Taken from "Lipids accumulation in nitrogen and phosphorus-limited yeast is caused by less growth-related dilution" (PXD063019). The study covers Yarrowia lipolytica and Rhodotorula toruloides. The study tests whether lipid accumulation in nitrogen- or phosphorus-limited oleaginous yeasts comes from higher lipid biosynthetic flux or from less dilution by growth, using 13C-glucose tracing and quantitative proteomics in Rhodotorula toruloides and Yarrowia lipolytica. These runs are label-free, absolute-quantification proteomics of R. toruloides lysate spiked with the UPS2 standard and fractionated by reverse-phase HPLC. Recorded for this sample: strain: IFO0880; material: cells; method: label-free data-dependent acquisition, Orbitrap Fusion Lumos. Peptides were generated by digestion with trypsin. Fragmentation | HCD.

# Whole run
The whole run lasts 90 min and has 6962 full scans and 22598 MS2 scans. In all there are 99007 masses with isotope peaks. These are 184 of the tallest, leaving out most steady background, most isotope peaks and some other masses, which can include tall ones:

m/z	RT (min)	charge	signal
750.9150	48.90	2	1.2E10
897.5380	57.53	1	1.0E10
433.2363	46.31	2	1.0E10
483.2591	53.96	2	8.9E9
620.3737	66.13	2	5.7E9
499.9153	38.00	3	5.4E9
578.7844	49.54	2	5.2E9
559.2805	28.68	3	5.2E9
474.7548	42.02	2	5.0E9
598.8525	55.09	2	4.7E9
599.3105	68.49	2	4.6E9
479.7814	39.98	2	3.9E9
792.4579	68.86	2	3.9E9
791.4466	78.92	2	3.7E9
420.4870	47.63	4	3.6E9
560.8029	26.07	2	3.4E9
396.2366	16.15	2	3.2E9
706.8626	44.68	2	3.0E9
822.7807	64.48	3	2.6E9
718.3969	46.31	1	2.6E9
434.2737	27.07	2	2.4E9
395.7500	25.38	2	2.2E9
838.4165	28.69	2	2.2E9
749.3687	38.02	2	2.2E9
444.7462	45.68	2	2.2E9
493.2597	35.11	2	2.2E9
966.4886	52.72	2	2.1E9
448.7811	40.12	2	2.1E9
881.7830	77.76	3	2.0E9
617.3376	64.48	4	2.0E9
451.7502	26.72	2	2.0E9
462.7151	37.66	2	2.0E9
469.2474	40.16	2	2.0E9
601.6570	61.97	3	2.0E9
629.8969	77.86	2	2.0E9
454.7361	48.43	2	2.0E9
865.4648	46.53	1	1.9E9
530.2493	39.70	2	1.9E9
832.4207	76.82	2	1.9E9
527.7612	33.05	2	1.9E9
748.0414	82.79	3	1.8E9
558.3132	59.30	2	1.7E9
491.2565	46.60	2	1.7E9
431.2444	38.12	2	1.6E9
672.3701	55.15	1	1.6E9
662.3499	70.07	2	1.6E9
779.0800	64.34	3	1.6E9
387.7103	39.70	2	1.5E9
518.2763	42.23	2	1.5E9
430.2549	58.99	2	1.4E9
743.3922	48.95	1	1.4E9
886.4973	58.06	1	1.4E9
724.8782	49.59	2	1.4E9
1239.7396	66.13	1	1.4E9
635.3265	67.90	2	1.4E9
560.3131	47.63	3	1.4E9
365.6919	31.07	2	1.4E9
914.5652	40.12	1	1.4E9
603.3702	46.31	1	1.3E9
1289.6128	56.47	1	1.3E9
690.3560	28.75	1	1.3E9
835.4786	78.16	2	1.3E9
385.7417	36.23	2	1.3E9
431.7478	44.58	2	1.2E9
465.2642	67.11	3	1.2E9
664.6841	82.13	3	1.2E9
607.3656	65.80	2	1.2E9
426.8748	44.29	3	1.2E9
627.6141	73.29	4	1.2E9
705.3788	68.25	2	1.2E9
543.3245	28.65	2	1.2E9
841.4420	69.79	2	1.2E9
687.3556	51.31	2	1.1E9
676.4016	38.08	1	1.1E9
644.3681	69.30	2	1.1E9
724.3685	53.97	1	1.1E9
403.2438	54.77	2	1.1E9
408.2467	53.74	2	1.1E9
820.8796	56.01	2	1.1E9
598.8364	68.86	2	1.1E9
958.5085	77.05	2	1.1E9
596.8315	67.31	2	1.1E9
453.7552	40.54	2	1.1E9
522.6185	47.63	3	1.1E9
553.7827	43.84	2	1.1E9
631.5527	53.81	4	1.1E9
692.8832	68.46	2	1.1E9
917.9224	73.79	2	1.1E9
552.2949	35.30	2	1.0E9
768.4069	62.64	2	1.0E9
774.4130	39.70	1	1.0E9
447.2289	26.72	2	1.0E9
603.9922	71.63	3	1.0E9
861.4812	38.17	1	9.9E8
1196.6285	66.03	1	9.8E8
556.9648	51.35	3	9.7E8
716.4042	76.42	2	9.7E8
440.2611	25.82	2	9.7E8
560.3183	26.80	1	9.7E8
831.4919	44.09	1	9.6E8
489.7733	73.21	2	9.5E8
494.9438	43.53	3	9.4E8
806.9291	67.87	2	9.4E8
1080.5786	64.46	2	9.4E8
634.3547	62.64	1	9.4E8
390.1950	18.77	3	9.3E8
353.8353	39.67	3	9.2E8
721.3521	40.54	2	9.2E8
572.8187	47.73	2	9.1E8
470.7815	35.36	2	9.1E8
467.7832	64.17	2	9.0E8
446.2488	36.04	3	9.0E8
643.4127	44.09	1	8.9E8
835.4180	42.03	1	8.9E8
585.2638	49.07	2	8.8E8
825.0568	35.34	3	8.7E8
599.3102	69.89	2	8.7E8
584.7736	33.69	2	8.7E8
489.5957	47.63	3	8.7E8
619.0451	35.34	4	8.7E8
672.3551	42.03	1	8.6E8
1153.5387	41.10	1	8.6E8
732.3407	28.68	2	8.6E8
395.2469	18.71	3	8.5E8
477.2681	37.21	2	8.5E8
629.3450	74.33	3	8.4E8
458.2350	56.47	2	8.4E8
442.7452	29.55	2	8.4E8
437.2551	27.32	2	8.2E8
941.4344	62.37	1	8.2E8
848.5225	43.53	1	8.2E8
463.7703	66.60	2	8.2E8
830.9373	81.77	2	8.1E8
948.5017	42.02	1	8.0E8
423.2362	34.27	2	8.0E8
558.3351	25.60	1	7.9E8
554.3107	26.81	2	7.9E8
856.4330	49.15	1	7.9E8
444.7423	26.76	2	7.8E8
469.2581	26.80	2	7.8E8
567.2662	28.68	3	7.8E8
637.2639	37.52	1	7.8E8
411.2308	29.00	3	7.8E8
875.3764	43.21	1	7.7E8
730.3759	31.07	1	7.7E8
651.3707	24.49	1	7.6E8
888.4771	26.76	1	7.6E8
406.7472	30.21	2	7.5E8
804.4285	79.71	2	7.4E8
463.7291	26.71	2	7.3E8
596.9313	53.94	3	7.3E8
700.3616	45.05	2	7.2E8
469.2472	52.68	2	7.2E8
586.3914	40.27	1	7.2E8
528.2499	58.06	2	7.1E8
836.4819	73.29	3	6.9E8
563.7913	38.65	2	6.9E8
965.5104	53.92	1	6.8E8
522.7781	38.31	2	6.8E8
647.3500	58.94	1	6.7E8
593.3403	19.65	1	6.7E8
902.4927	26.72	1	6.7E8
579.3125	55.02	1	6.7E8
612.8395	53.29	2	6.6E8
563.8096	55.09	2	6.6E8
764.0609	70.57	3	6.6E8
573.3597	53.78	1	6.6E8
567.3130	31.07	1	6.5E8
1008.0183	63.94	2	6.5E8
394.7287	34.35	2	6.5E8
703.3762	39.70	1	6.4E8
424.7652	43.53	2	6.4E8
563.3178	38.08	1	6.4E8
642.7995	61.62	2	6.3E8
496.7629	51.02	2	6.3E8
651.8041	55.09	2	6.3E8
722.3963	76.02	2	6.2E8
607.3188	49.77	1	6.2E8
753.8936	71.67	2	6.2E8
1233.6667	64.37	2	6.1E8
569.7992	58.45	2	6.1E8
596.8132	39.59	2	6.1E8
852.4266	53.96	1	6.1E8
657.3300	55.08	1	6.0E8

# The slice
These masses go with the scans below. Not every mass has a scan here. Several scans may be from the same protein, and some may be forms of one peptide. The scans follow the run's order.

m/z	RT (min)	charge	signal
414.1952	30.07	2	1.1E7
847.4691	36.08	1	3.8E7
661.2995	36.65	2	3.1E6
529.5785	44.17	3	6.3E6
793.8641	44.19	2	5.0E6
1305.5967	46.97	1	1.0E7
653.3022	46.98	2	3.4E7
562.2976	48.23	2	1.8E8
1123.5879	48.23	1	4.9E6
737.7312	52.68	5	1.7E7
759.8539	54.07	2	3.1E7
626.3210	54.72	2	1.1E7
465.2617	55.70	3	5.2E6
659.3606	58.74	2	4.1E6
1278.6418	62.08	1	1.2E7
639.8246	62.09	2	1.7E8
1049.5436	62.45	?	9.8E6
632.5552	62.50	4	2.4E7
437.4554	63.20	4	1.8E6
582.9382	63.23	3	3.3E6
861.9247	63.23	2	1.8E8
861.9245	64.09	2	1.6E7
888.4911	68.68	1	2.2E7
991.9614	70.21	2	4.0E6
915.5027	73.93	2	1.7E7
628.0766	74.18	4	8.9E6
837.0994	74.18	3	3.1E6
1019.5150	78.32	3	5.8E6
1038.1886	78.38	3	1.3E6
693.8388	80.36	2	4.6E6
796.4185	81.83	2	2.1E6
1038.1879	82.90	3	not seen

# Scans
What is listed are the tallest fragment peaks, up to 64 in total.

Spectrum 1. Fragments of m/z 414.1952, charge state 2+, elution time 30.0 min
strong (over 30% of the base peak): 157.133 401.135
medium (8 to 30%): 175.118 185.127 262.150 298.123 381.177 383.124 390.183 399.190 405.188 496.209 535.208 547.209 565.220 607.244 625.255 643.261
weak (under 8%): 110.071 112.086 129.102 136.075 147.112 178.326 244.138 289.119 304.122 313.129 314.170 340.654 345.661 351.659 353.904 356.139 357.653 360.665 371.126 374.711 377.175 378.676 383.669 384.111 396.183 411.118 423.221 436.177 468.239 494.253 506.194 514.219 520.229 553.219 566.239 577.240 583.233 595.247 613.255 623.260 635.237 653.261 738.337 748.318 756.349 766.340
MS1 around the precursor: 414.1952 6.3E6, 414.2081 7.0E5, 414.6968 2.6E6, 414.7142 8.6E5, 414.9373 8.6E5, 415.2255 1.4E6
Candidate peptides: {"AIELDSR with an aluminium ion in place of three protons (+23.958 Da); the site is not settled": "90%"}
Protein: Serine/threonine-protein phosphatase (FGENESH: predicted gene_8.454, A0A0K3CIF2)
Ions assigned:
- 175.118: y(1)+
- 262.150: y(2)+
- 401.135: y(3)+
- 514.219: y(4)+
- 643.261: y(5)+
- 756.349: y(6)+
- 378.676: y(6)++
- 185.127: b(2)+
- 314.170: b(3)+
- 566.239: b(5)+
- 244.138: y(2)-H2O+
- 383.124: y(3)-H2O+
- 384.111: y(3)-NH3+
- 496.209: y(4)-H2O+
- 625.255: y(5)-H2O+
- 313.129: y(5)-H2O++
- 738.337: y(6)-H2O+
- 157.133: a(2)+
- 405.188: precursor-H2O++
- 112.086: immonium R-NH3

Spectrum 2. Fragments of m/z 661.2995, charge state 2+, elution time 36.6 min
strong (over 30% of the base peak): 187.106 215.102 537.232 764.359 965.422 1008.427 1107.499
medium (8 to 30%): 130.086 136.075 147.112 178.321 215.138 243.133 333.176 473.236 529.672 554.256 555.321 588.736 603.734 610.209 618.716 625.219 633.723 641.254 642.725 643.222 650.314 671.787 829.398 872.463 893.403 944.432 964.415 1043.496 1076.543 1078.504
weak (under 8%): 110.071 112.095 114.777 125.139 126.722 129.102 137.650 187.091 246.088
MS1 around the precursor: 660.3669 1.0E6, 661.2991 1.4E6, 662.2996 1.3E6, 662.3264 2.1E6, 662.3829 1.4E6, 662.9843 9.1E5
Candidate peptides: {"DVVDENLGM(ox)GEK": "99%"}
Protein: Replication protein A subunit (FGENESH: predicted gene_7.290, A0A0K3CE99)
Ions assigned:
- 147.112: y(1)+
- 333.176: y(3)+
- 537.232: y(5)+
- 650.314: y(6)+
- 764.359: y(7)+
- 893.403: y(8)+
- 1008.427: y(9)+
- 1107.499: y(10)+
- 554.256: y(10)++
- 215.102: b(2)+
- 129.102: y(1)-H2O+
- 130.086: y(1)-NH3+
- 473.236: y(5)-CH4SO+
- 829.398: y(8)-CH4SO+
- 944.432: y(9)-CH4SO+
- 1043.496: y(10)-CH4SO+
- 187.106: a(2)+

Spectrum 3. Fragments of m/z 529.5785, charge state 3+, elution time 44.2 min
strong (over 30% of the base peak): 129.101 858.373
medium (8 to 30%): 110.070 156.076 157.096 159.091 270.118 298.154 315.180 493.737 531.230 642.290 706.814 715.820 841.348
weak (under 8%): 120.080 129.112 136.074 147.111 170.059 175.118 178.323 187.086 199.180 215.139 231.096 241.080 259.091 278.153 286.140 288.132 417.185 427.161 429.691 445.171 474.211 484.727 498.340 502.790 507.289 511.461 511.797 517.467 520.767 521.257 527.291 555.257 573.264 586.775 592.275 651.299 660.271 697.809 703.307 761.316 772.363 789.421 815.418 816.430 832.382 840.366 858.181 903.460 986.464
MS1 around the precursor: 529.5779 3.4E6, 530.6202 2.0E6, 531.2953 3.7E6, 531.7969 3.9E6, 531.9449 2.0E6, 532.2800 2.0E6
Candidate peptides: {"GVEEWKPTEGGFNH": "99%"}
Protein: RHTO0S01e17216g1_1 (RHTO0S_01e17216g, A0A061AF75)
Ions assigned:
- 156.076: y(1)+
- 270.118: y(2)+
- 417.185: y(3)+
- 474.211: y(4)+
- 531.230: y(5)+
- 660.271: y(6)+
- 761.316: y(7)+
- 858.373: y(8)+
- 429.691: y(8)++
- 986.464: y(9)+
- 493.737: y(9)++
- 586.775: y(10)++
- 651.299: y(11)++
- 715.820: y(12)++
- 157.096: b(2)+
- 286.140: b(3)+
- 840.366: y(8)-H2O+
- 841.348: y(8)-NH3+
- 484.727: y(9)-H2O++
- 642.290: y(11)-H2O++
- 706.814: y(12)-H2O++
- 129.101: a(2)+
- 231.096: internal TE
- 241.080: internal EE-H2O
- 259.091: internal EE
- 315.180: internal WK
- 427.161: internal EEW-H2O
- 445.171: internal EEW
- 573.264: internal EEWK
- 110.070: immonium H
- 120.080: immonium F
- 159.091: immonium W

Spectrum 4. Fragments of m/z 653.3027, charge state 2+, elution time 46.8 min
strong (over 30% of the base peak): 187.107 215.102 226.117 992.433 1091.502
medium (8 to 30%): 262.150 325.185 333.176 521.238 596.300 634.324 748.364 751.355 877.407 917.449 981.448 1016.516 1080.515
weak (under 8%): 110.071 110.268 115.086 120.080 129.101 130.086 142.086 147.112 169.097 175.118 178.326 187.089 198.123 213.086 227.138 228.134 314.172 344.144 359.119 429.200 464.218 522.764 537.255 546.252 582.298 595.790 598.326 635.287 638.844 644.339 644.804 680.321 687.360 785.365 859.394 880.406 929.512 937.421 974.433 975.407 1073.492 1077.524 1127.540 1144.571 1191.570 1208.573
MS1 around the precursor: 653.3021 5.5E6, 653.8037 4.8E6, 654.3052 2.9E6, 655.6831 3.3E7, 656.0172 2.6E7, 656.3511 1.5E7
Relative to scan 2, this peptide measures about 15.99 Da lighter. The peaks in common include scan 2's b(2)+, y(1)+ and y(3)+. Shifted by that mass: scan 2's y(5)+ to 521.238, y(6)+ to 634.324, y(7)+ to 748.364, y(8)+ to 877.407, y(9)+ to 992.433.
Candidate peptides: {"DVVDENLGMGEK": "99%"}
Protein: Replication protein A subunit (FGENESH: predicted gene_7.290, A0A0K3CE99)
Ions assigned:
- 147.112: y(1)+
- 333.176: y(3)+
- 464.218: y(4)+
- 521.238: y(5)+
- 634.324: y(6)+
- 748.364: y(7)+
- 877.407: y(8)+
- 992.433: y(9)+
- 1091.502: y(10)+
- 546.252: y(10)++
- 595.790: y(11)++
- 215.102: b(2)+
- 314.172: b(3)+
- 429.200: b(4)+
- 785.365: b(7)+
- 129.101: y(1)-H2O+
- 130.086: y(1)-NH3+
- 859.394: y(8)-H2O+
- 974.433: y(9)-H2O+
- 975.407: y(9)-NH3+
- 1073.492: y(10)-H2O+
- 537.255: y(10)-H2O++
- 187.107: a(2)+
- 228.134: internal NL
- 344.144: internal VDE
- 359.119: internal DEN

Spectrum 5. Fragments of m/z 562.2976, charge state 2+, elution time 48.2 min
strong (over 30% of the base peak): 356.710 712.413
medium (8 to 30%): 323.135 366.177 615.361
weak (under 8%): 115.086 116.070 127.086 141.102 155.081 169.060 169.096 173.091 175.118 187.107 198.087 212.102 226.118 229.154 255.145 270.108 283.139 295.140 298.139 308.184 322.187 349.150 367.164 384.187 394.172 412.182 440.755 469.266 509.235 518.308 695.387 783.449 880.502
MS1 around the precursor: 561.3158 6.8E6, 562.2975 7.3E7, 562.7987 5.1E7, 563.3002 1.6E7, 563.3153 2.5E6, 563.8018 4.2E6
Candidate peptides: {"EGGPAPPPVFR": "99%"}
Protein: Alpha-aminoadipate reductase (FGENESH: predicted gene_10.165, A0A0K3CL97)
Ions assigned:
- 175.118: y(1)+
- 322.187: y(2)+
- 518.308: y(4)+
- 615.361: y(5)+
- 308.184: y(5)++
- 712.413: y(6)+
- 356.710: y(6)++
- 783.449: y(7)+
- 880.502: y(8)+
- 440.755: y(8)++
- 469.266: y(9)++
- 412.182: b(5)+
- 509.235: b(6)+
- 695.387: y(6)-NH3+
- 169.060: b(2)-H2O+
- 323.135: b(4)-H2O+
- 394.172: b(5)-H2O+
- 384.187: a(5)+
- 127.086: internal GP-CO
- 141.102: internal PA-CO
- 155.081: internal GP
- 169.096: internal PA
- 212.102: internal GGP
- 226.118: internal GPA
- 283.139: internal GGPA

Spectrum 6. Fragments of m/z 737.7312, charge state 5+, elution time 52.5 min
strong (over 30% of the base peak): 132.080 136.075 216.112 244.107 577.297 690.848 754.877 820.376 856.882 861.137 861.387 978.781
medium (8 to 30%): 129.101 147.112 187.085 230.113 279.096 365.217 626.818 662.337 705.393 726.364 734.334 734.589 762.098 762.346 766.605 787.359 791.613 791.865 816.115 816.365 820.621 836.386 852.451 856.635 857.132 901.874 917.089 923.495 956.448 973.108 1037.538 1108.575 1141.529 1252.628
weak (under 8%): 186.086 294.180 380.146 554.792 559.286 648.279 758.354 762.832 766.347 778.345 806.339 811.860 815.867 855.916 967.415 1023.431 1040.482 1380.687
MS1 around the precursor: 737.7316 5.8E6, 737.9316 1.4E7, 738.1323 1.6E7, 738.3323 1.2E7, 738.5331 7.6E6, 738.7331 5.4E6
Candidate peptides: {"GWYDTQGQNQSFHSHSNAMGAGAGSANAFKPDAFK": "99%"}
Protein: Replication protein A subunit (FGENESH: predicted gene_7.290, A0A0K3CE99)
Ions assigned:
- 147.112: y(1)+
- 294.180: y(2)+
- 365.217: y(3)+
- 577.297: y(5)+
- 705.393: y(6)+
- 852.451: y(7)+
- 923.495: y(8)+
- 1037.538: y(9)+
- 1108.575: y(10)+
- 554.792: y(10)++
- 1252.628: y(12)+
- 626.818: y(12)++
- 662.337: y(13)++
- 1380.687: y(14)+
- 690.848: y(14)++
- 726.364: y(15)++
- 754.877: y(16)++
- 855.916: y(18)++
- 956.448: y(20)++
- 758.354: y(23)+++
- 836.386: y(25)+++
- 917.089: y(27)+++
- 978.781: y(29)+++
- 244.107: b(2)+
- 1023.431: b(18)++
- 129.101: y(1)-H2O+
- 559.286: y(5)-H2O+
- 216.112: a(2)+
- 186.086: internal QG
- 230.113: internal TQ
- 279.096: internal YD
- 380.146: internal YDT
- 136.075: immonium Y

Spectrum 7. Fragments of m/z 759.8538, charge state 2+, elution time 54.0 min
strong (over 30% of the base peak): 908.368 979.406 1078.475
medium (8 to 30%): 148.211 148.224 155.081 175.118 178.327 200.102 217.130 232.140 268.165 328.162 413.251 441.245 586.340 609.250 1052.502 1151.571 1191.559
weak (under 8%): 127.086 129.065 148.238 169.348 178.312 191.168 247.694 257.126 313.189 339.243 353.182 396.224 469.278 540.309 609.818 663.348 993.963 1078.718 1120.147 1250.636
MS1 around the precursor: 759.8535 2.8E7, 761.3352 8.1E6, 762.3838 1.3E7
Candidate peptides: {"AGAQIVAPSDMMDGR": "99%"}
Protein: Delta-aminolevulinic acid dehydratase (FGENESH: predicted gene_3.570, A0A0K3CBJ4)
Ions assigned:
- 175.118: y(1)+
- 232.140: y(2)+
- 609.250: y(5)+
- 908.368: y(8)+
- 979.406: y(9)+
- 1078.475: y(10)+
- 1191.559: y(11)+
- 129.065: b(2)+
- 200.102: b(3)+
- 328.162: b(4)+
- 441.245: b(5)+
- 540.309: b(6)+
- 413.251: a(5)+
- 257.126: internal GAQ
- 268.165: internal VAP
- 313.189: internal AQI

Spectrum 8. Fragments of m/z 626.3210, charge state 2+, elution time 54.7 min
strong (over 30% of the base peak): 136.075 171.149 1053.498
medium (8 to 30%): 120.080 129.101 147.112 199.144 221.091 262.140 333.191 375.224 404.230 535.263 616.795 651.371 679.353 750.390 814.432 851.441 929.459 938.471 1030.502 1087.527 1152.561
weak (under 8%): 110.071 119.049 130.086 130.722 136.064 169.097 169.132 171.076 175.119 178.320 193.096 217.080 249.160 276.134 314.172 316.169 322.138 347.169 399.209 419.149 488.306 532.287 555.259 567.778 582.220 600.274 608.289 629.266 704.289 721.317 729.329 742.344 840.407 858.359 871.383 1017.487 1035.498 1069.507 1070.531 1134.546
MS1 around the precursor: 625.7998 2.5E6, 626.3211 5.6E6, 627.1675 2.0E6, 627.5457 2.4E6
Candidate peptides: {"VVDSTAFQAWK": "99%"}
Protein: RHTO0S01e17216g1_1 (RHTO0S_01e17216g, A0A061AF75)
Ions assigned:
- 147.112: y(1)+
- 333.191: y(2)+
- 404.230: y(3)+
- 532.287: y(4)+
- 679.353: y(5)+
- 750.390: y(6)+
- 851.441: y(7)+
- 938.471: y(8)+
- 1053.498: y(9)+
- 1152.561: y(10)+
- 199.144: b(2)+
- 314.172: b(3)+
- 129.101: y(1)-H2O+
- 130.086: y(1)-NH3+
- 316.169: y(2)-NH3+
- 1035.498: y(9)-H2O+
- 1134.546: y(10)-H2O+
- 567.778: y(10)-H2O++
- 1087.527: b(10)-H2O+
- 171.149: a(2)+
- 276.134: internal FQ
- 347.169: internal AFQ
- 120.080: immonium F

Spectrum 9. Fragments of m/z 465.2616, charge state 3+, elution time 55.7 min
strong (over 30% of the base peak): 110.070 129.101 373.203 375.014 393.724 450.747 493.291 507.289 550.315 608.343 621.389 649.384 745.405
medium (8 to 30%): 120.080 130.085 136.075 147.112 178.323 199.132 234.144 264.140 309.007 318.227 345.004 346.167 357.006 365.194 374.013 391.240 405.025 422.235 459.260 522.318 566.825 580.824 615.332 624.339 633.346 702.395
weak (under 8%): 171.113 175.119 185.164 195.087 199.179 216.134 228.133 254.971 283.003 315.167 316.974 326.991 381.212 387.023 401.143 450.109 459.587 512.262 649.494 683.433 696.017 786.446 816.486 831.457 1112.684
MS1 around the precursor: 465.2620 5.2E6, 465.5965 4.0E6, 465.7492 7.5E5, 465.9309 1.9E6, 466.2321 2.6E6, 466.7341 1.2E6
Candidate peptides: {"RFFVVHGGLFSK": "99%"}
Protein: Serine/threonine-protein phosphatase (FGENESH: predicted gene_8.454, A0A0K3CIF2)
Ions assigned:
- 147.112: y(1)+
- 234.144: y(2)+
- 381.212: y(3)+
- 608.343: y(6)+
- 745.405: y(7)+
- 373.203: y(7)++
- 550.315: b(4)+
- 649.384: b(5)+
- 786.446: b(6)+
- 393.724: b(6)++
- 422.235: b(7)++
- 450.747: b(8)++
- 507.289: b(9)++
- 580.824: b(10)++
- 624.339: b(11)++
- 129.101: y(1)-H2O+
- 130.085: y(1)-NH3+
- 216.134: y(2)-H2O+
- 615.332: b(11)-H2O++
- 522.318: a(4)+
- 621.389: a(5)+
- 459.260: precursor-H2O+++
- 459.587: precursor-NH3+++
- 171.113: internal GL
- 195.087: internal HG
- 228.133: internal GGL
- 365.194: internal HGGL
- 110.070: immonium H
- 120.080: immonium F

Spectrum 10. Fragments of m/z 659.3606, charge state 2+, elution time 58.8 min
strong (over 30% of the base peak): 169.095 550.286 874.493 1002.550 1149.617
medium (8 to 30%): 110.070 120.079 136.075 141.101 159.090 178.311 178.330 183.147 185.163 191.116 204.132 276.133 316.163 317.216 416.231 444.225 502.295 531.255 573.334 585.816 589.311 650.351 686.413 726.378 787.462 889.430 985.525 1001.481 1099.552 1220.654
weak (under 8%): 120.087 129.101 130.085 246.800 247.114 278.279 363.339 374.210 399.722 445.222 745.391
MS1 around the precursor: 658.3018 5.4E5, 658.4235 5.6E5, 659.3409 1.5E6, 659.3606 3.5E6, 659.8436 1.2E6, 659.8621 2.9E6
Candidate peptides: {"PAFQSTIANAIGK": "99%"}
Protein: Replication protein A subunit (FGENESH: predicted gene_7.290, A0A0K3CE99)
Ions assigned:
- 204.132: y(2)+
- 317.216: y(3)+
- 502.295: y(5)+
- 573.334: y(6)+
- 686.413: y(7)+
- 787.462: y(8)+
- 874.493: y(9)+
- 1002.550: y(10)+
- 1149.617: y(11)+
- 1220.654: y(12)+
- 169.095: b(2)+
- 316.163: b(3)+
- 444.225: b(4)+
- 531.255: b(5)+
- 129.101: y(1)-H2O+
- 130.085: y(1)-NH3+
- 985.525: y(10)-NH3+
- 141.101: a(2)+
- 650.351: precursor-H2O++
- 276.133: internal FQ
- 120.079: immonium F

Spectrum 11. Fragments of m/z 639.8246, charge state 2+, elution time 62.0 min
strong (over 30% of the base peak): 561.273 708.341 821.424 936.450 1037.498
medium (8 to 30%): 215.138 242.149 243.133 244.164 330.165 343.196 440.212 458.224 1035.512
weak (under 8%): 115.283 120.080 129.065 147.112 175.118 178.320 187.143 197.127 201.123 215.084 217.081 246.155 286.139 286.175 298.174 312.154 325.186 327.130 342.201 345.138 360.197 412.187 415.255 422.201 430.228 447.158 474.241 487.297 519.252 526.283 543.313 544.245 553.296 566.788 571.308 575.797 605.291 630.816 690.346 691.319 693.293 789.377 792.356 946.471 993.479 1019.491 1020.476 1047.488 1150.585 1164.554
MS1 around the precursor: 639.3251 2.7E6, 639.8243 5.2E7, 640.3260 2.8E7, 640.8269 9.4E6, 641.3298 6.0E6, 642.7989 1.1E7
Candidate peptides: {"GAITDIFSNNAR": "99%"}
Protein: Alpha-aminoadipate reductase (FGENESH: predicted gene_10.165, A0A0K3CL97)
Ions assigned:
- 175.118: y(1)+
- 246.155: y(2)+
- 360.197: y(3)+
- 474.241: y(4)+
- 561.273: y(5)+
- 708.341: y(6)+
- 821.424: y(7)+
- 936.450: y(8)+
- 1037.498: y(9)+
- 519.252: y(9)++
- 1150.585: y(10)+
- 575.797: y(10)++
- 129.065: b(2)+
- 242.149: b(3)+
- 343.196: b(4)+
- 458.224: b(5)+
- 571.308: b(6)+
- 544.245: y(5)-NH3+
- 691.319: y(6)-NH3+
- 1019.491: y(9)-H2O+
- 1020.476: y(9)-NH3+
- 566.788: y(10)-H2O++
- 325.186: b(4)-H2O+
- 440.212: b(5)-H2O+
- 553.296: b(6)-H2O+
- 430.228: a(5)+
- 543.313: a(6)+
- 630.816: precursor-H2O++
- 187.143: internal IT-CO
- 197.127: internal IT-H2O
- 215.138: internal IT
- 217.081: internal TD
- 286.175: internal AIT
- 312.154: internal ITD-H2O
- 330.165: internal ITD
- 120.080: immonium F

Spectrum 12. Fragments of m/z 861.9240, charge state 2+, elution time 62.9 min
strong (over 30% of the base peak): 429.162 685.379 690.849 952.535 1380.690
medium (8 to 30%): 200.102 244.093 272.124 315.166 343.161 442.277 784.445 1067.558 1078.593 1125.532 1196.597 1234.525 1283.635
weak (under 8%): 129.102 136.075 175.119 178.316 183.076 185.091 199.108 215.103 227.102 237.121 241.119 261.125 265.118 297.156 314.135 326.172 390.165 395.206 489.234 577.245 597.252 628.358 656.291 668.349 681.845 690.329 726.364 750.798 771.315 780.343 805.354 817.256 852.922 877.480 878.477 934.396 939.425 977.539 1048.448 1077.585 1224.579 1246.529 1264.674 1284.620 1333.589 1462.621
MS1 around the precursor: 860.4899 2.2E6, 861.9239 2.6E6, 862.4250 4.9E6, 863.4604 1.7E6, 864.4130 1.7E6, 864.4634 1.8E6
Candidate peptides: {"VDGAPSEDPAVGWGPIR": "99%"}
Protein: RHTO0S01e17216g1_1 (RHTO0S_01e17216g, A0A061AF75)
Ions assigned:
- 175.119: y(1)+
- 442.277: y(4)+
- 628.358: y(5)+
- 685.379: y(6)+
- 784.445: y(7)+
- 952.535: y(9)+
- 1067.558: y(10)+
- 1196.597: y(11)+
- 1283.635: y(12)+
- 1380.690: y(13)+
- 690.849: y(13)++
- 726.364: y(14)++
- 215.103: b(2)+
- 272.124: b(3)+
- 343.161: b(4)+
- 656.291: b(7)+
- 771.315: b(8)+
- 668.349: y(6)-NH3+
- 681.845: y(13)-H2O++
- 315.166: a(4)+
- 852.922: precursor-H2O++
- 185.091: internal PS
- 244.093: internal DGA
- 314.135: internal PSE
- 429.162: internal PSED
- 597.252: internal PSEDPA

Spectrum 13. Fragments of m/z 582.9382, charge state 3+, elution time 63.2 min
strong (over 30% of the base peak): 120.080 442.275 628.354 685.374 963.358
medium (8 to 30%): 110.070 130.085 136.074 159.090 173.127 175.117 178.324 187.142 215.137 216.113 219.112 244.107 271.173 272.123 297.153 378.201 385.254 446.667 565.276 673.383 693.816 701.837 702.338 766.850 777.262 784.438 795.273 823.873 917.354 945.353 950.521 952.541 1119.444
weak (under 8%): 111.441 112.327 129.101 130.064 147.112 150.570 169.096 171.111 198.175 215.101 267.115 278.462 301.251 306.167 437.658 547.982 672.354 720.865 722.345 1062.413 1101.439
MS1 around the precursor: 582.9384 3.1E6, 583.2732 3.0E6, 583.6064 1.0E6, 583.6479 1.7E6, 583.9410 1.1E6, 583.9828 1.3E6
Relative to scan 12, this peptide measures about 23.96 Da heavier. Shared peaks include that scan's b(2)+, b(3)+, y(1)+, y(4)+, y(5)+, y(6)+, y(7)+ and y(9)+. Shifted by that mass: scan 12's b(8)+ to 795.273.
Candidate peptides: {"VDGAPSEDPAVGWGPIR and an aluminium ion in place of three protons (+23.958 Da), position not fixed by the fragments": "90%"}
Protein: RHTO0S01e17216g1_1 (RHTO0S_01e17216g, A0A061AF75)
Ions assigned:
- 175.117: y(1)+
- 385.254: y(3)+
- 442.275: y(4)+
- 628.354: y(5)+
- 685.374: y(6)+
- 784.438: y(7)+
- 952.541: y(9)+
- 766.850: y(15)++
- 215.101: b(2)+
- 272.123: b(3)+
- 795.273: b(8)+
- 963.358: b(10)+
- 1062.413: b(11)+
- 1119.444: b(12)+
- 271.173: y(2)-NH3+
- 306.167: y(5)-NH3++
- 693.816: y(13)-H2O++
- 777.262: b(8)-H2O+
- 945.353: b(10)-H2O+
- 1101.439: b(12)-H2O+
- 169.096: internal AP
- 171.111: internal AV
- 216.113: internal GW-CO
- 244.107: internal GW
- 159.090: immonium W

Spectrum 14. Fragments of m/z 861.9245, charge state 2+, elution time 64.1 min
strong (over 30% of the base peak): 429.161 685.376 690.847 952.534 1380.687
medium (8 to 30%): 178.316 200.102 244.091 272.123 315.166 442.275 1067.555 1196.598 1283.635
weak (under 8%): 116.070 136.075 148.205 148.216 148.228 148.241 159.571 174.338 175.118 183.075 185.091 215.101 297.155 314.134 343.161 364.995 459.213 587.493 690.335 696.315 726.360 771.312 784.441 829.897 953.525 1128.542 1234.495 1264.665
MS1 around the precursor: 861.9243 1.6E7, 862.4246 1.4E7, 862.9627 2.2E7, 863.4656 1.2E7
Same precursor as scan 12. Recurring here: that scan's y(7)+, y(9)+, y(10)+, y(11)+, y(12)+, y(13)+, y(13)++ and y(14)++.
Candidate peptides: {"VDGAPSEDPAVGWGPIR": "99%"}
Protein: RHTO0S01e17216g1_1 (RHTO0S_01e17216g, A0A061AF75)
Ions assigned:
- 175.118: y(1)+
- 442.275: y(4)+
- 685.376: y(6)+
- 784.441: y(7)+
- 952.534: y(9)+
- 1067.555: y(10)+
- 1196.598: y(11)+
- 1283.635: y(12)+
- 1380.687: y(13)+
- 690.847: y(13)++
- 726.360: y(14)++
- 215.101: b(2)+
- 272.123: b(3)+
- 343.161: b(4)+
- 771.312: b(8)+
- 315.166: a(4)+
- 185.091: internal PS
- 244.091: internal DGA
- 314.134: internal PSE
- 429.161: internal PSED

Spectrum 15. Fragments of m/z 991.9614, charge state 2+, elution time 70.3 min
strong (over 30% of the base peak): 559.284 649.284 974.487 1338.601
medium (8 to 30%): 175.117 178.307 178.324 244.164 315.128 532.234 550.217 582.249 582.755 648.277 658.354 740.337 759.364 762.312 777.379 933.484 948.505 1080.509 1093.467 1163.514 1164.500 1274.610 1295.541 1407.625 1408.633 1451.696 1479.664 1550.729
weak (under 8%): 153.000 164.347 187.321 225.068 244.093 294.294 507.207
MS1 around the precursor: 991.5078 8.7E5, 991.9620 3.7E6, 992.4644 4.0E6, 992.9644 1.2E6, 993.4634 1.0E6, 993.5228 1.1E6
Candidate peptides: {"GTEMLLEEM(ox)QFVPTADR": "90%"}
Protein: RHTO0S01e17216g1_1 (RHTO0S_01e17216g, A0A061AF75)
Ions assigned:
- 175.117: y(1)+
- 559.284: y(5)+
- 658.354: y(6)+
- 933.484: y(8)+
- 1080.509: y(9)+
- 1338.601: y(11)+
- 1451.696: y(12)+
- 532.234: b(5)+
- 1274.610: y(11)-CH4SO+
- 1407.625: b(12)-NH3+
- 1408.633: b(12)-NH3+ isotope

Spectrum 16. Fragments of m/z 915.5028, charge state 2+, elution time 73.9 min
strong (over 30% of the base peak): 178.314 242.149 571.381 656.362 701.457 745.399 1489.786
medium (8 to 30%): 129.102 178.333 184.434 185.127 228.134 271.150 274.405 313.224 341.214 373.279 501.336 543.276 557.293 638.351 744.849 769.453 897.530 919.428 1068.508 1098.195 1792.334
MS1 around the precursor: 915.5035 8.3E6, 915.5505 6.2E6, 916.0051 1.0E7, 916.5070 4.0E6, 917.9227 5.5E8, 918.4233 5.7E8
Candidate peptides: {"ALGVPTFQQTTDPTLLK": "90%"}
Protein: BY PROTMAP: gi|342319129|gb|EGU11080.1| Aldo-keto reductase [Rhodotorula glutinis ATCC 204091] (FGENESH: predicted gene_3.47, A0A0K3CB18)
Ions assigned:
- 373.279: y(3)+
- 571.381: y(5)+
- 1489.786: y(13)+
- 745.399: y(13)++
- 185.127: b(2)+
- 242.149: b(3)+
- 341.214: b(4)+
- 129.102: y(1)-H2O+
- 769.453: y(7)-H2O+
- 313.224: a(4)+

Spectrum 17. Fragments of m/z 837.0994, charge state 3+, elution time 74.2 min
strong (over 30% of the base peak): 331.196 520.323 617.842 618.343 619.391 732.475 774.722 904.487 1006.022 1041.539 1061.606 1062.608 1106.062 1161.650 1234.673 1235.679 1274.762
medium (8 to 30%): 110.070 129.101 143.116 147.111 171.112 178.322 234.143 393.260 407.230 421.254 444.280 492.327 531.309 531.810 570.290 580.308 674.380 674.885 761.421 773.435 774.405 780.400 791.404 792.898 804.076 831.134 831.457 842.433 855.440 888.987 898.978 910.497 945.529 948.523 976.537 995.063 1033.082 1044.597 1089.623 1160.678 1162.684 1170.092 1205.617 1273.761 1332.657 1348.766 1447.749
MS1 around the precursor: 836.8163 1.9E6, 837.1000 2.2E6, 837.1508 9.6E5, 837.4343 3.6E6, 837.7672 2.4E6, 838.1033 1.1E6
Candidate peptides: {"VAQEADVIVHN(deam)GAIVHWVYPYK": "85%", "something else": "15%"}
Protein: Alpha-aminoadipate reductase (FGENESH: predicted gene_10.165, A0A0K3CL97)
Ions assigned:
- 147.111: y(1)+
- 407.230: y(3)+
- 570.290: y(4)+
- 855.440: y(6)+
- 1447.749: y(12)+
- 792.898: y(13)++
- 842.433: y(14)++
- 898.978: y(15)++
- 948.523: y(16)++
- 1006.022: y(17)++
- 1041.539: y(18)++
- 1106.062: y(19)++
- 1170.092: y(20)++
- 780.400: y(20)+++
- 1205.617: y(21)++
- 804.076: y(21)+++
- 171.112: b(2)+
- 129.101: y(1)-H2O+
- 143.116: a(2)+
- 421.254: internal AIVH
- 110.070: immonium H

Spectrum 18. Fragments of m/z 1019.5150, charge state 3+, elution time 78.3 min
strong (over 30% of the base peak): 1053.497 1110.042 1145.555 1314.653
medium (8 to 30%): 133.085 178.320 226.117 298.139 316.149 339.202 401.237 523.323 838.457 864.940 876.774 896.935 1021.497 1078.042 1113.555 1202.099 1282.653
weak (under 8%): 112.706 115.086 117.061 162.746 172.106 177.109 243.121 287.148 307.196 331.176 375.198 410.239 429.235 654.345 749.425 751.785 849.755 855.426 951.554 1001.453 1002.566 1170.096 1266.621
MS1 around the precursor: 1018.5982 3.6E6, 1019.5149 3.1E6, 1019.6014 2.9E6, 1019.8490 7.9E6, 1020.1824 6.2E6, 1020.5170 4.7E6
Candidate peptides: {"LSDLPQLALPTDYPRPSGENALSM(ox)VEAR": "90%"}
Protein: Alpha-aminoadipate reductase (FGENESH: predicted gene_10.165, A0A0K3CL97)
Ions assigned:
- 375.198: y(3)+
- 896.935: y(16)++
- 1053.497: y(19)++
- 1110.042: y(20)++
- 1145.555: y(21)++
- 1202.099: y(22)++
- 1314.653: y(24)++
- 316.149: b(3)+
- 429.235: b(4)+
- 654.345: b(6)+
- 838.457: b(8)+
- 951.554: b(9)+
- 864.940: y(16)-CH4SO++
- 1021.497: y(19)-CH4SO++
- 1078.042: y(20)-CH4SO++
- 1113.555: y(21)-CH4SO++
- 1170.096: y(22)-CH4SO++
- 1282.653: y(24)-CH4SO++
- 298.139: b(3)-H2O+
- 749.425: b(7)-H2O+
- 401.237: a(4)+
- 226.117: internal PQ
- 339.202: internal LPQ
- 410.239: internal PQLA
- 523.323: internal PQLAL

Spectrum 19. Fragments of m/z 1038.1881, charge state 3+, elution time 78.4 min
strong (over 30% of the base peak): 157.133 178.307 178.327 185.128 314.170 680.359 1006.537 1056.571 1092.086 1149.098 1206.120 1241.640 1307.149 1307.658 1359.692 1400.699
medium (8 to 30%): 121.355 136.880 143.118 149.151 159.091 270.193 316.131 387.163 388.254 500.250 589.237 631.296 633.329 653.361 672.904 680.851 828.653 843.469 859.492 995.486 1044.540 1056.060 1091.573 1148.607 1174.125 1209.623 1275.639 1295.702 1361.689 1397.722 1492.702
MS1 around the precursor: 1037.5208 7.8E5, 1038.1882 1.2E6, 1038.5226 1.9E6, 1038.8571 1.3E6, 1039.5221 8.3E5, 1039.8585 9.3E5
Candidate peptides: {"LAEWMADNAVTVTHLTPAM(ox)GQLLSAQATR": "90%"}
Protein: Alpha-aminoadipate reductase (FGENESH: predicted gene_10.165, A0A0K3CL97)
Ions assigned:
- 633.329: y(6)+
- 859.492: y(8)+
- 1359.692: y(13)+
- 680.359: y(13)++
- 1006.537: y(19)++
- 1056.060: y(20)++
- 1091.573: y(21)++
- 1148.607: y(22)++
- 1206.120: y(23)++
- 1241.640: y(24)++
- 1307.149: y(25)++
- 185.128: b(2)+
- 314.170: b(3)+
- 500.250: b(4)+
- 631.296: b(5)+
- 1295.702: y(13)-CH4SO+
- 1174.125: y(23)-CH4SO++
- 1275.639: b(24)-NH3++
- 157.133: a(2)+
- 316.131: internal EW
- 387.163: internal AEW
- 159.091: immonium W
- 1056.571: y(20)++ isotope
- 1307.658: y(25)++ isotope

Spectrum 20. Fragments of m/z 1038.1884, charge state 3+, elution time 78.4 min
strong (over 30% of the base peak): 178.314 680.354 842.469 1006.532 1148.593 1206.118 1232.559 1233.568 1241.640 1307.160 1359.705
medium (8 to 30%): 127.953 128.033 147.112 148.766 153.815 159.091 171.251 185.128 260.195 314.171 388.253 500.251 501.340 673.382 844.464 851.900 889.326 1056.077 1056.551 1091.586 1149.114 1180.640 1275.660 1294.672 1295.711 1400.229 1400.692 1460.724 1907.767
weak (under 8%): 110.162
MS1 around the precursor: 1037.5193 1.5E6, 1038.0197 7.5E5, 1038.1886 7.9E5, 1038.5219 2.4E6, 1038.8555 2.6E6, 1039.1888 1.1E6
Same precursor as scan 19 and at about the same time. The peaks in common include that scan's y(13)++, y(19)++, y(20)++, y(21)++, y(22)++, y(23)++, y(24)++ and y(25)++.
Candidate peptides: {"LAEWMADNAVTVTHLTPAM(ox)GQLLSAQATR": "90%"}
Protein: Alpha-aminoadipate reductase (FGENESH: predicted gene_10.165, A0A0K3CL97)
Ions assigned:
- 1359.705: y(13)+
- 680.354: y(13)++
- 1006.532: y(19)++
- 1056.077: y(20)++
- 1091.586: y(21)++
- 1148.593: y(22)++
- 1206.118: y(23)++
- 1241.640: y(24)++
- 1307.160: y(25)++
- 185.128: b(2)+
- 314.171: b(3)+
- 500.251: b(4)+
- 842.469: y(8)-NH3+
- 1295.711: y(13)-CH4SO+
- 159.091: immonium W

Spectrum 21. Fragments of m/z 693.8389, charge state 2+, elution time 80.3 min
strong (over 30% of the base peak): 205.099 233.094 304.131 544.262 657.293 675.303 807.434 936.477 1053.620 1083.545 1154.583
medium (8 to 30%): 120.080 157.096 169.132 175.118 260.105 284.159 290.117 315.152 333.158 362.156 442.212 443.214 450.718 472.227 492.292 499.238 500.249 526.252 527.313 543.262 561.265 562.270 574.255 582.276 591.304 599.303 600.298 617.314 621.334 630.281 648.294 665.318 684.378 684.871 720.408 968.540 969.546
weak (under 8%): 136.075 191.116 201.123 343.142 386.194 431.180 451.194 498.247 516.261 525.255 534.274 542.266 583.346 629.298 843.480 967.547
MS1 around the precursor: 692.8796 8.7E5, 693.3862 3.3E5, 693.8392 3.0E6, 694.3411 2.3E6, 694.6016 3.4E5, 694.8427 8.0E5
Candidate peptides: {"TMAFESVEGFLR": "99%"}
Protein: Delta-aminolevulinic acid dehydratase (FGENESH: predicted gene_3.570, A0A0K3CBJ4)
Ions assigned:
- 175.118: y(1)+
- 492.292: y(4)+
- 621.334: y(5)+
- 720.408: y(6)+
- 807.434: y(7)+
- 936.477: y(8)+
- 1083.545: y(9)+
- 1154.583: y(10)+
- 233.094: b(2)+
- 304.131: b(3)+
- 205.099: a(2)+
- 120.080: immonium F

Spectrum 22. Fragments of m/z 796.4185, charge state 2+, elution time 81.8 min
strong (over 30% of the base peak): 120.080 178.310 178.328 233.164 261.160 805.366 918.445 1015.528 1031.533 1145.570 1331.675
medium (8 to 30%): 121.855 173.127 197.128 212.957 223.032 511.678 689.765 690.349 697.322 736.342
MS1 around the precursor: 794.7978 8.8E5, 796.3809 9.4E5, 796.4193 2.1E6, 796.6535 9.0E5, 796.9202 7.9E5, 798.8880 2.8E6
Candidate peptides: {"LFSVNLLDESGEIR": "90%"}
Protein: Replication protein A subunit (FGENESH: predicted gene_7.290, A0A0K3CE99)
Ions assigned:
- 690.349: y(6)+
- 805.366: y(7)+
- 918.445: y(8)+
- 1145.570: y(10)+
- 1331.675: y(12)+
- 261.160: b(2)+
- 1031.533: b(9)+
- 233.164: a(2)+
- 120.080: immonium F

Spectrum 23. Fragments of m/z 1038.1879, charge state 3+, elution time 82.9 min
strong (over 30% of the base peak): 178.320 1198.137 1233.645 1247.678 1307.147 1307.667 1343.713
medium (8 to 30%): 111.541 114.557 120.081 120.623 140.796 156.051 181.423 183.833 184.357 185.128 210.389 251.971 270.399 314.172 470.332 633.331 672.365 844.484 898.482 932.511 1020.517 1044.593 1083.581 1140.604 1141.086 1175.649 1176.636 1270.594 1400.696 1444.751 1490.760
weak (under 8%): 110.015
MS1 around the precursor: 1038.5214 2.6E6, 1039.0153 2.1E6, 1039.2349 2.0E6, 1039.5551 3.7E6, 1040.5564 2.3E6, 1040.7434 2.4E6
Same precursor as scan 19, but 5 min later. A modification may sit on another residue here, which would move the fragments between the two sites. The peaks in common include scan 19's b(2)+, b(3)+, y(6)+ and y(25)++.
Candidate peptides: {"LAEWM(ox)ADNAVTVTHLTPAMGQLLSAQATR": "90%"}
Protein: Alpha-aminoadipate reductase (FGENESH: predicted gene_10.165, A0A0K3CL97)
Ions assigned:
- 633.331: y(6)+
- 1044.593: y(10)+
- 1343.713: y(13)+
- 672.365: y(13)++
- 1444.751: y(14)+
- 898.482: y(17)++
- 1083.581: y(21)++
- 1140.604: y(22)++
- 1198.137: y(23)++
- 1233.645: y(24)++
- 1307.147: y(25)++
- 185.128: b(2)+
- 314.172: b(3)+

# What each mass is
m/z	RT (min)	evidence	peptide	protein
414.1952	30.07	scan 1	AIELDSR with an aluminium ion in place of three protons (+23.958 Da) (unlocalised)	Serine/threonine-protein phosphatase (A0A0K3CIF2)
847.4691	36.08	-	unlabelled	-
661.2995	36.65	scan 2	DVVDENLGM(ox)GEK	Replication protein A subunit (A0A0K3CE99)
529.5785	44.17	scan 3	GVEEWKPTEGGFNH	RHTO0S01e17216g1_1 (A0A061AF75)
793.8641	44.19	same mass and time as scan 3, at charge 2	GVEEWKPTEGGFNH	RHTO0S01e17216g1_1 (A0A061AF75)
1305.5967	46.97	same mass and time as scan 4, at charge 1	DVVDENLGMGEK	Replication protein A subunit (A0A0K3CE99)
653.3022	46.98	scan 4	DVVDENLGMGEK	Replication protein A subunit (A0A0K3CE99)
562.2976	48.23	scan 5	EGGPAPPPVFR	Alpha-aminoadipate reductase (A0A0K3CL97)
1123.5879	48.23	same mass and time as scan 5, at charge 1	EGGPAPPPVFR	Alpha-aminoadipate reductase (A0A0K3CL97)
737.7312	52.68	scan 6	GWYDTQGQNQSFHSHSNAMGAGAGSANAFKPDAFK	Replication protein A subunit (A0A0K3CE99)
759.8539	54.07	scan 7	AGAQIVAPSDMMDGR	Delta-aminolevulinic acid dehydratase (A0A0K3CBJ4)
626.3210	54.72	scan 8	VVDSTAFQAWK	RHTO0S01e17216g1_1 (A0A061AF75)
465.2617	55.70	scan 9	RFFVVHGGLFSK	Serine/threonine-protein phosphatase (A0A0K3CIF2)
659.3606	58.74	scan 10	PAFQSTIANAIGK	Replication protein A subunit (A0A0K3CE99)
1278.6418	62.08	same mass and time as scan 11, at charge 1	GAITDIFSNNAR	Alpha-aminoadipate reductase (A0A0K3CL97)
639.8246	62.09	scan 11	GAITDIFSNNAR	Alpha-aminoadipate reductase (A0A0K3CL97)
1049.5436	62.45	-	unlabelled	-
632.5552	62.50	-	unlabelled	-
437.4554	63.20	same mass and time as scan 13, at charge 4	VDGAPSEDPAVGWGPIR with an aluminium ion in place of three protons (+23.958 Da) (unlocalised)	RHTO0S01e17216g1_1 (A0A061AF75)
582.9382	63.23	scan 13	VDGAPSEDPAVGWGPIR with an aluminium ion in place of three protons (+23.958 Da); the site is not settled	RHTO0S01e17216g1_1 (A0A061AF75)
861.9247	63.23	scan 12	VDGAPSEDPAVGWGPIR	RHTO0S01e17216g1_1 (A0A061AF75)
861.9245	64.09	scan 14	VDGAPSEDPAVGWGPIR	RHTO0S01e17216g1_1 (A0A061AF75)
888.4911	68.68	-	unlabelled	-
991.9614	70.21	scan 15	GTEMLLEEM(ox)QFVPTADR	RHTO0S01e17216g1_1 (A0A061AF75)
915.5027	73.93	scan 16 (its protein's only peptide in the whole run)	ALGVPTFQQTTDPTLLK	BY PROTMAP: gi|342319129|gb|EGU11080.1| Aldo-keto reductase [Rhodotorula glutinis ATCC 204091] (A0A0K3CB18) (rests on one peptide)
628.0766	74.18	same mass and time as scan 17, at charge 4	VAQEADVIVHN(deam)GAIVHWVYPYK	Alpha-aminoadipate reductase (A0A0K3CL97)
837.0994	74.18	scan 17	VAQEADVIVHN(deam)GAIVHWVYPYK	Alpha-aminoadipate reductase (A0A0K3CL97)
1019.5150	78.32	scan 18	LSDLPQLALPTDYPRPSGENALSM(ox)VEAR	Alpha-aminoadipate reductase (A0A0K3CL97)
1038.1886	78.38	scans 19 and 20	LAEWMADNAVTVTHLTPAM(ox)GQLLSAQATR	Alpha-aminoadipate reductase (A0A0K3CL97)
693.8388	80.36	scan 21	TMAFESVEGFLR	Delta-aminolevulinic acid dehydratase (A0A0K3CBJ4)
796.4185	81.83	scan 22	LFSVNLLDESGEIR	Replication protein A subunit (A0A0K3CE99)
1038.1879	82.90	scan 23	LAEWM(ox)ADNAVTVTHLTPAMGQLLSAQATR	Alpha-aminoadipate reductase (A0A0K3CL97)

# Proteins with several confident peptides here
- Scans 1 and 9: 2 peptides of Serine/threonine-protein phosphatase (FGENESH: predicted gene_8.454, A0A0K3CIF2). These scans cover residues 133-139 and 418-429 of its 571 residues.
- Scans 2, 4, 6, 10 and 22: 4 peptides of Replication protein A subunit (FGENESH: predicted gene_7.290, A0A0K3CE99). These scans cover residues 222-235, 416-450, 454-465 and 563-575 of its 620 residues.
- Scans 3, 8, 12, 13, 14 and 15: 4 peptides of RHTO0S01e17216g1_1 (RHTO0S_01e17216g, A0A061AF75). These scans cover residues 118-131, 286-302, 436-452 and 520-530 of its 599 residues.
- Scans 5, 11, 17, 18, 19, 20 and 23: 5 peptides of Alpha-aminoadipate reductase (FGENESH: predicted gene_10.165, A0A0K3CL97). These scans cover residues 14-41, 194-204, 338-349, 604-632 and 1180-1201 of its 1504 residues.
- Scans 7 and 21: 2 peptides of Delta-aminolevulinic acid dehydratase (FGENESH: predicted gene_3.570, A0A0K3CBJ4). These scans cover residues 177-191 and 315-326 of its 1732 residues.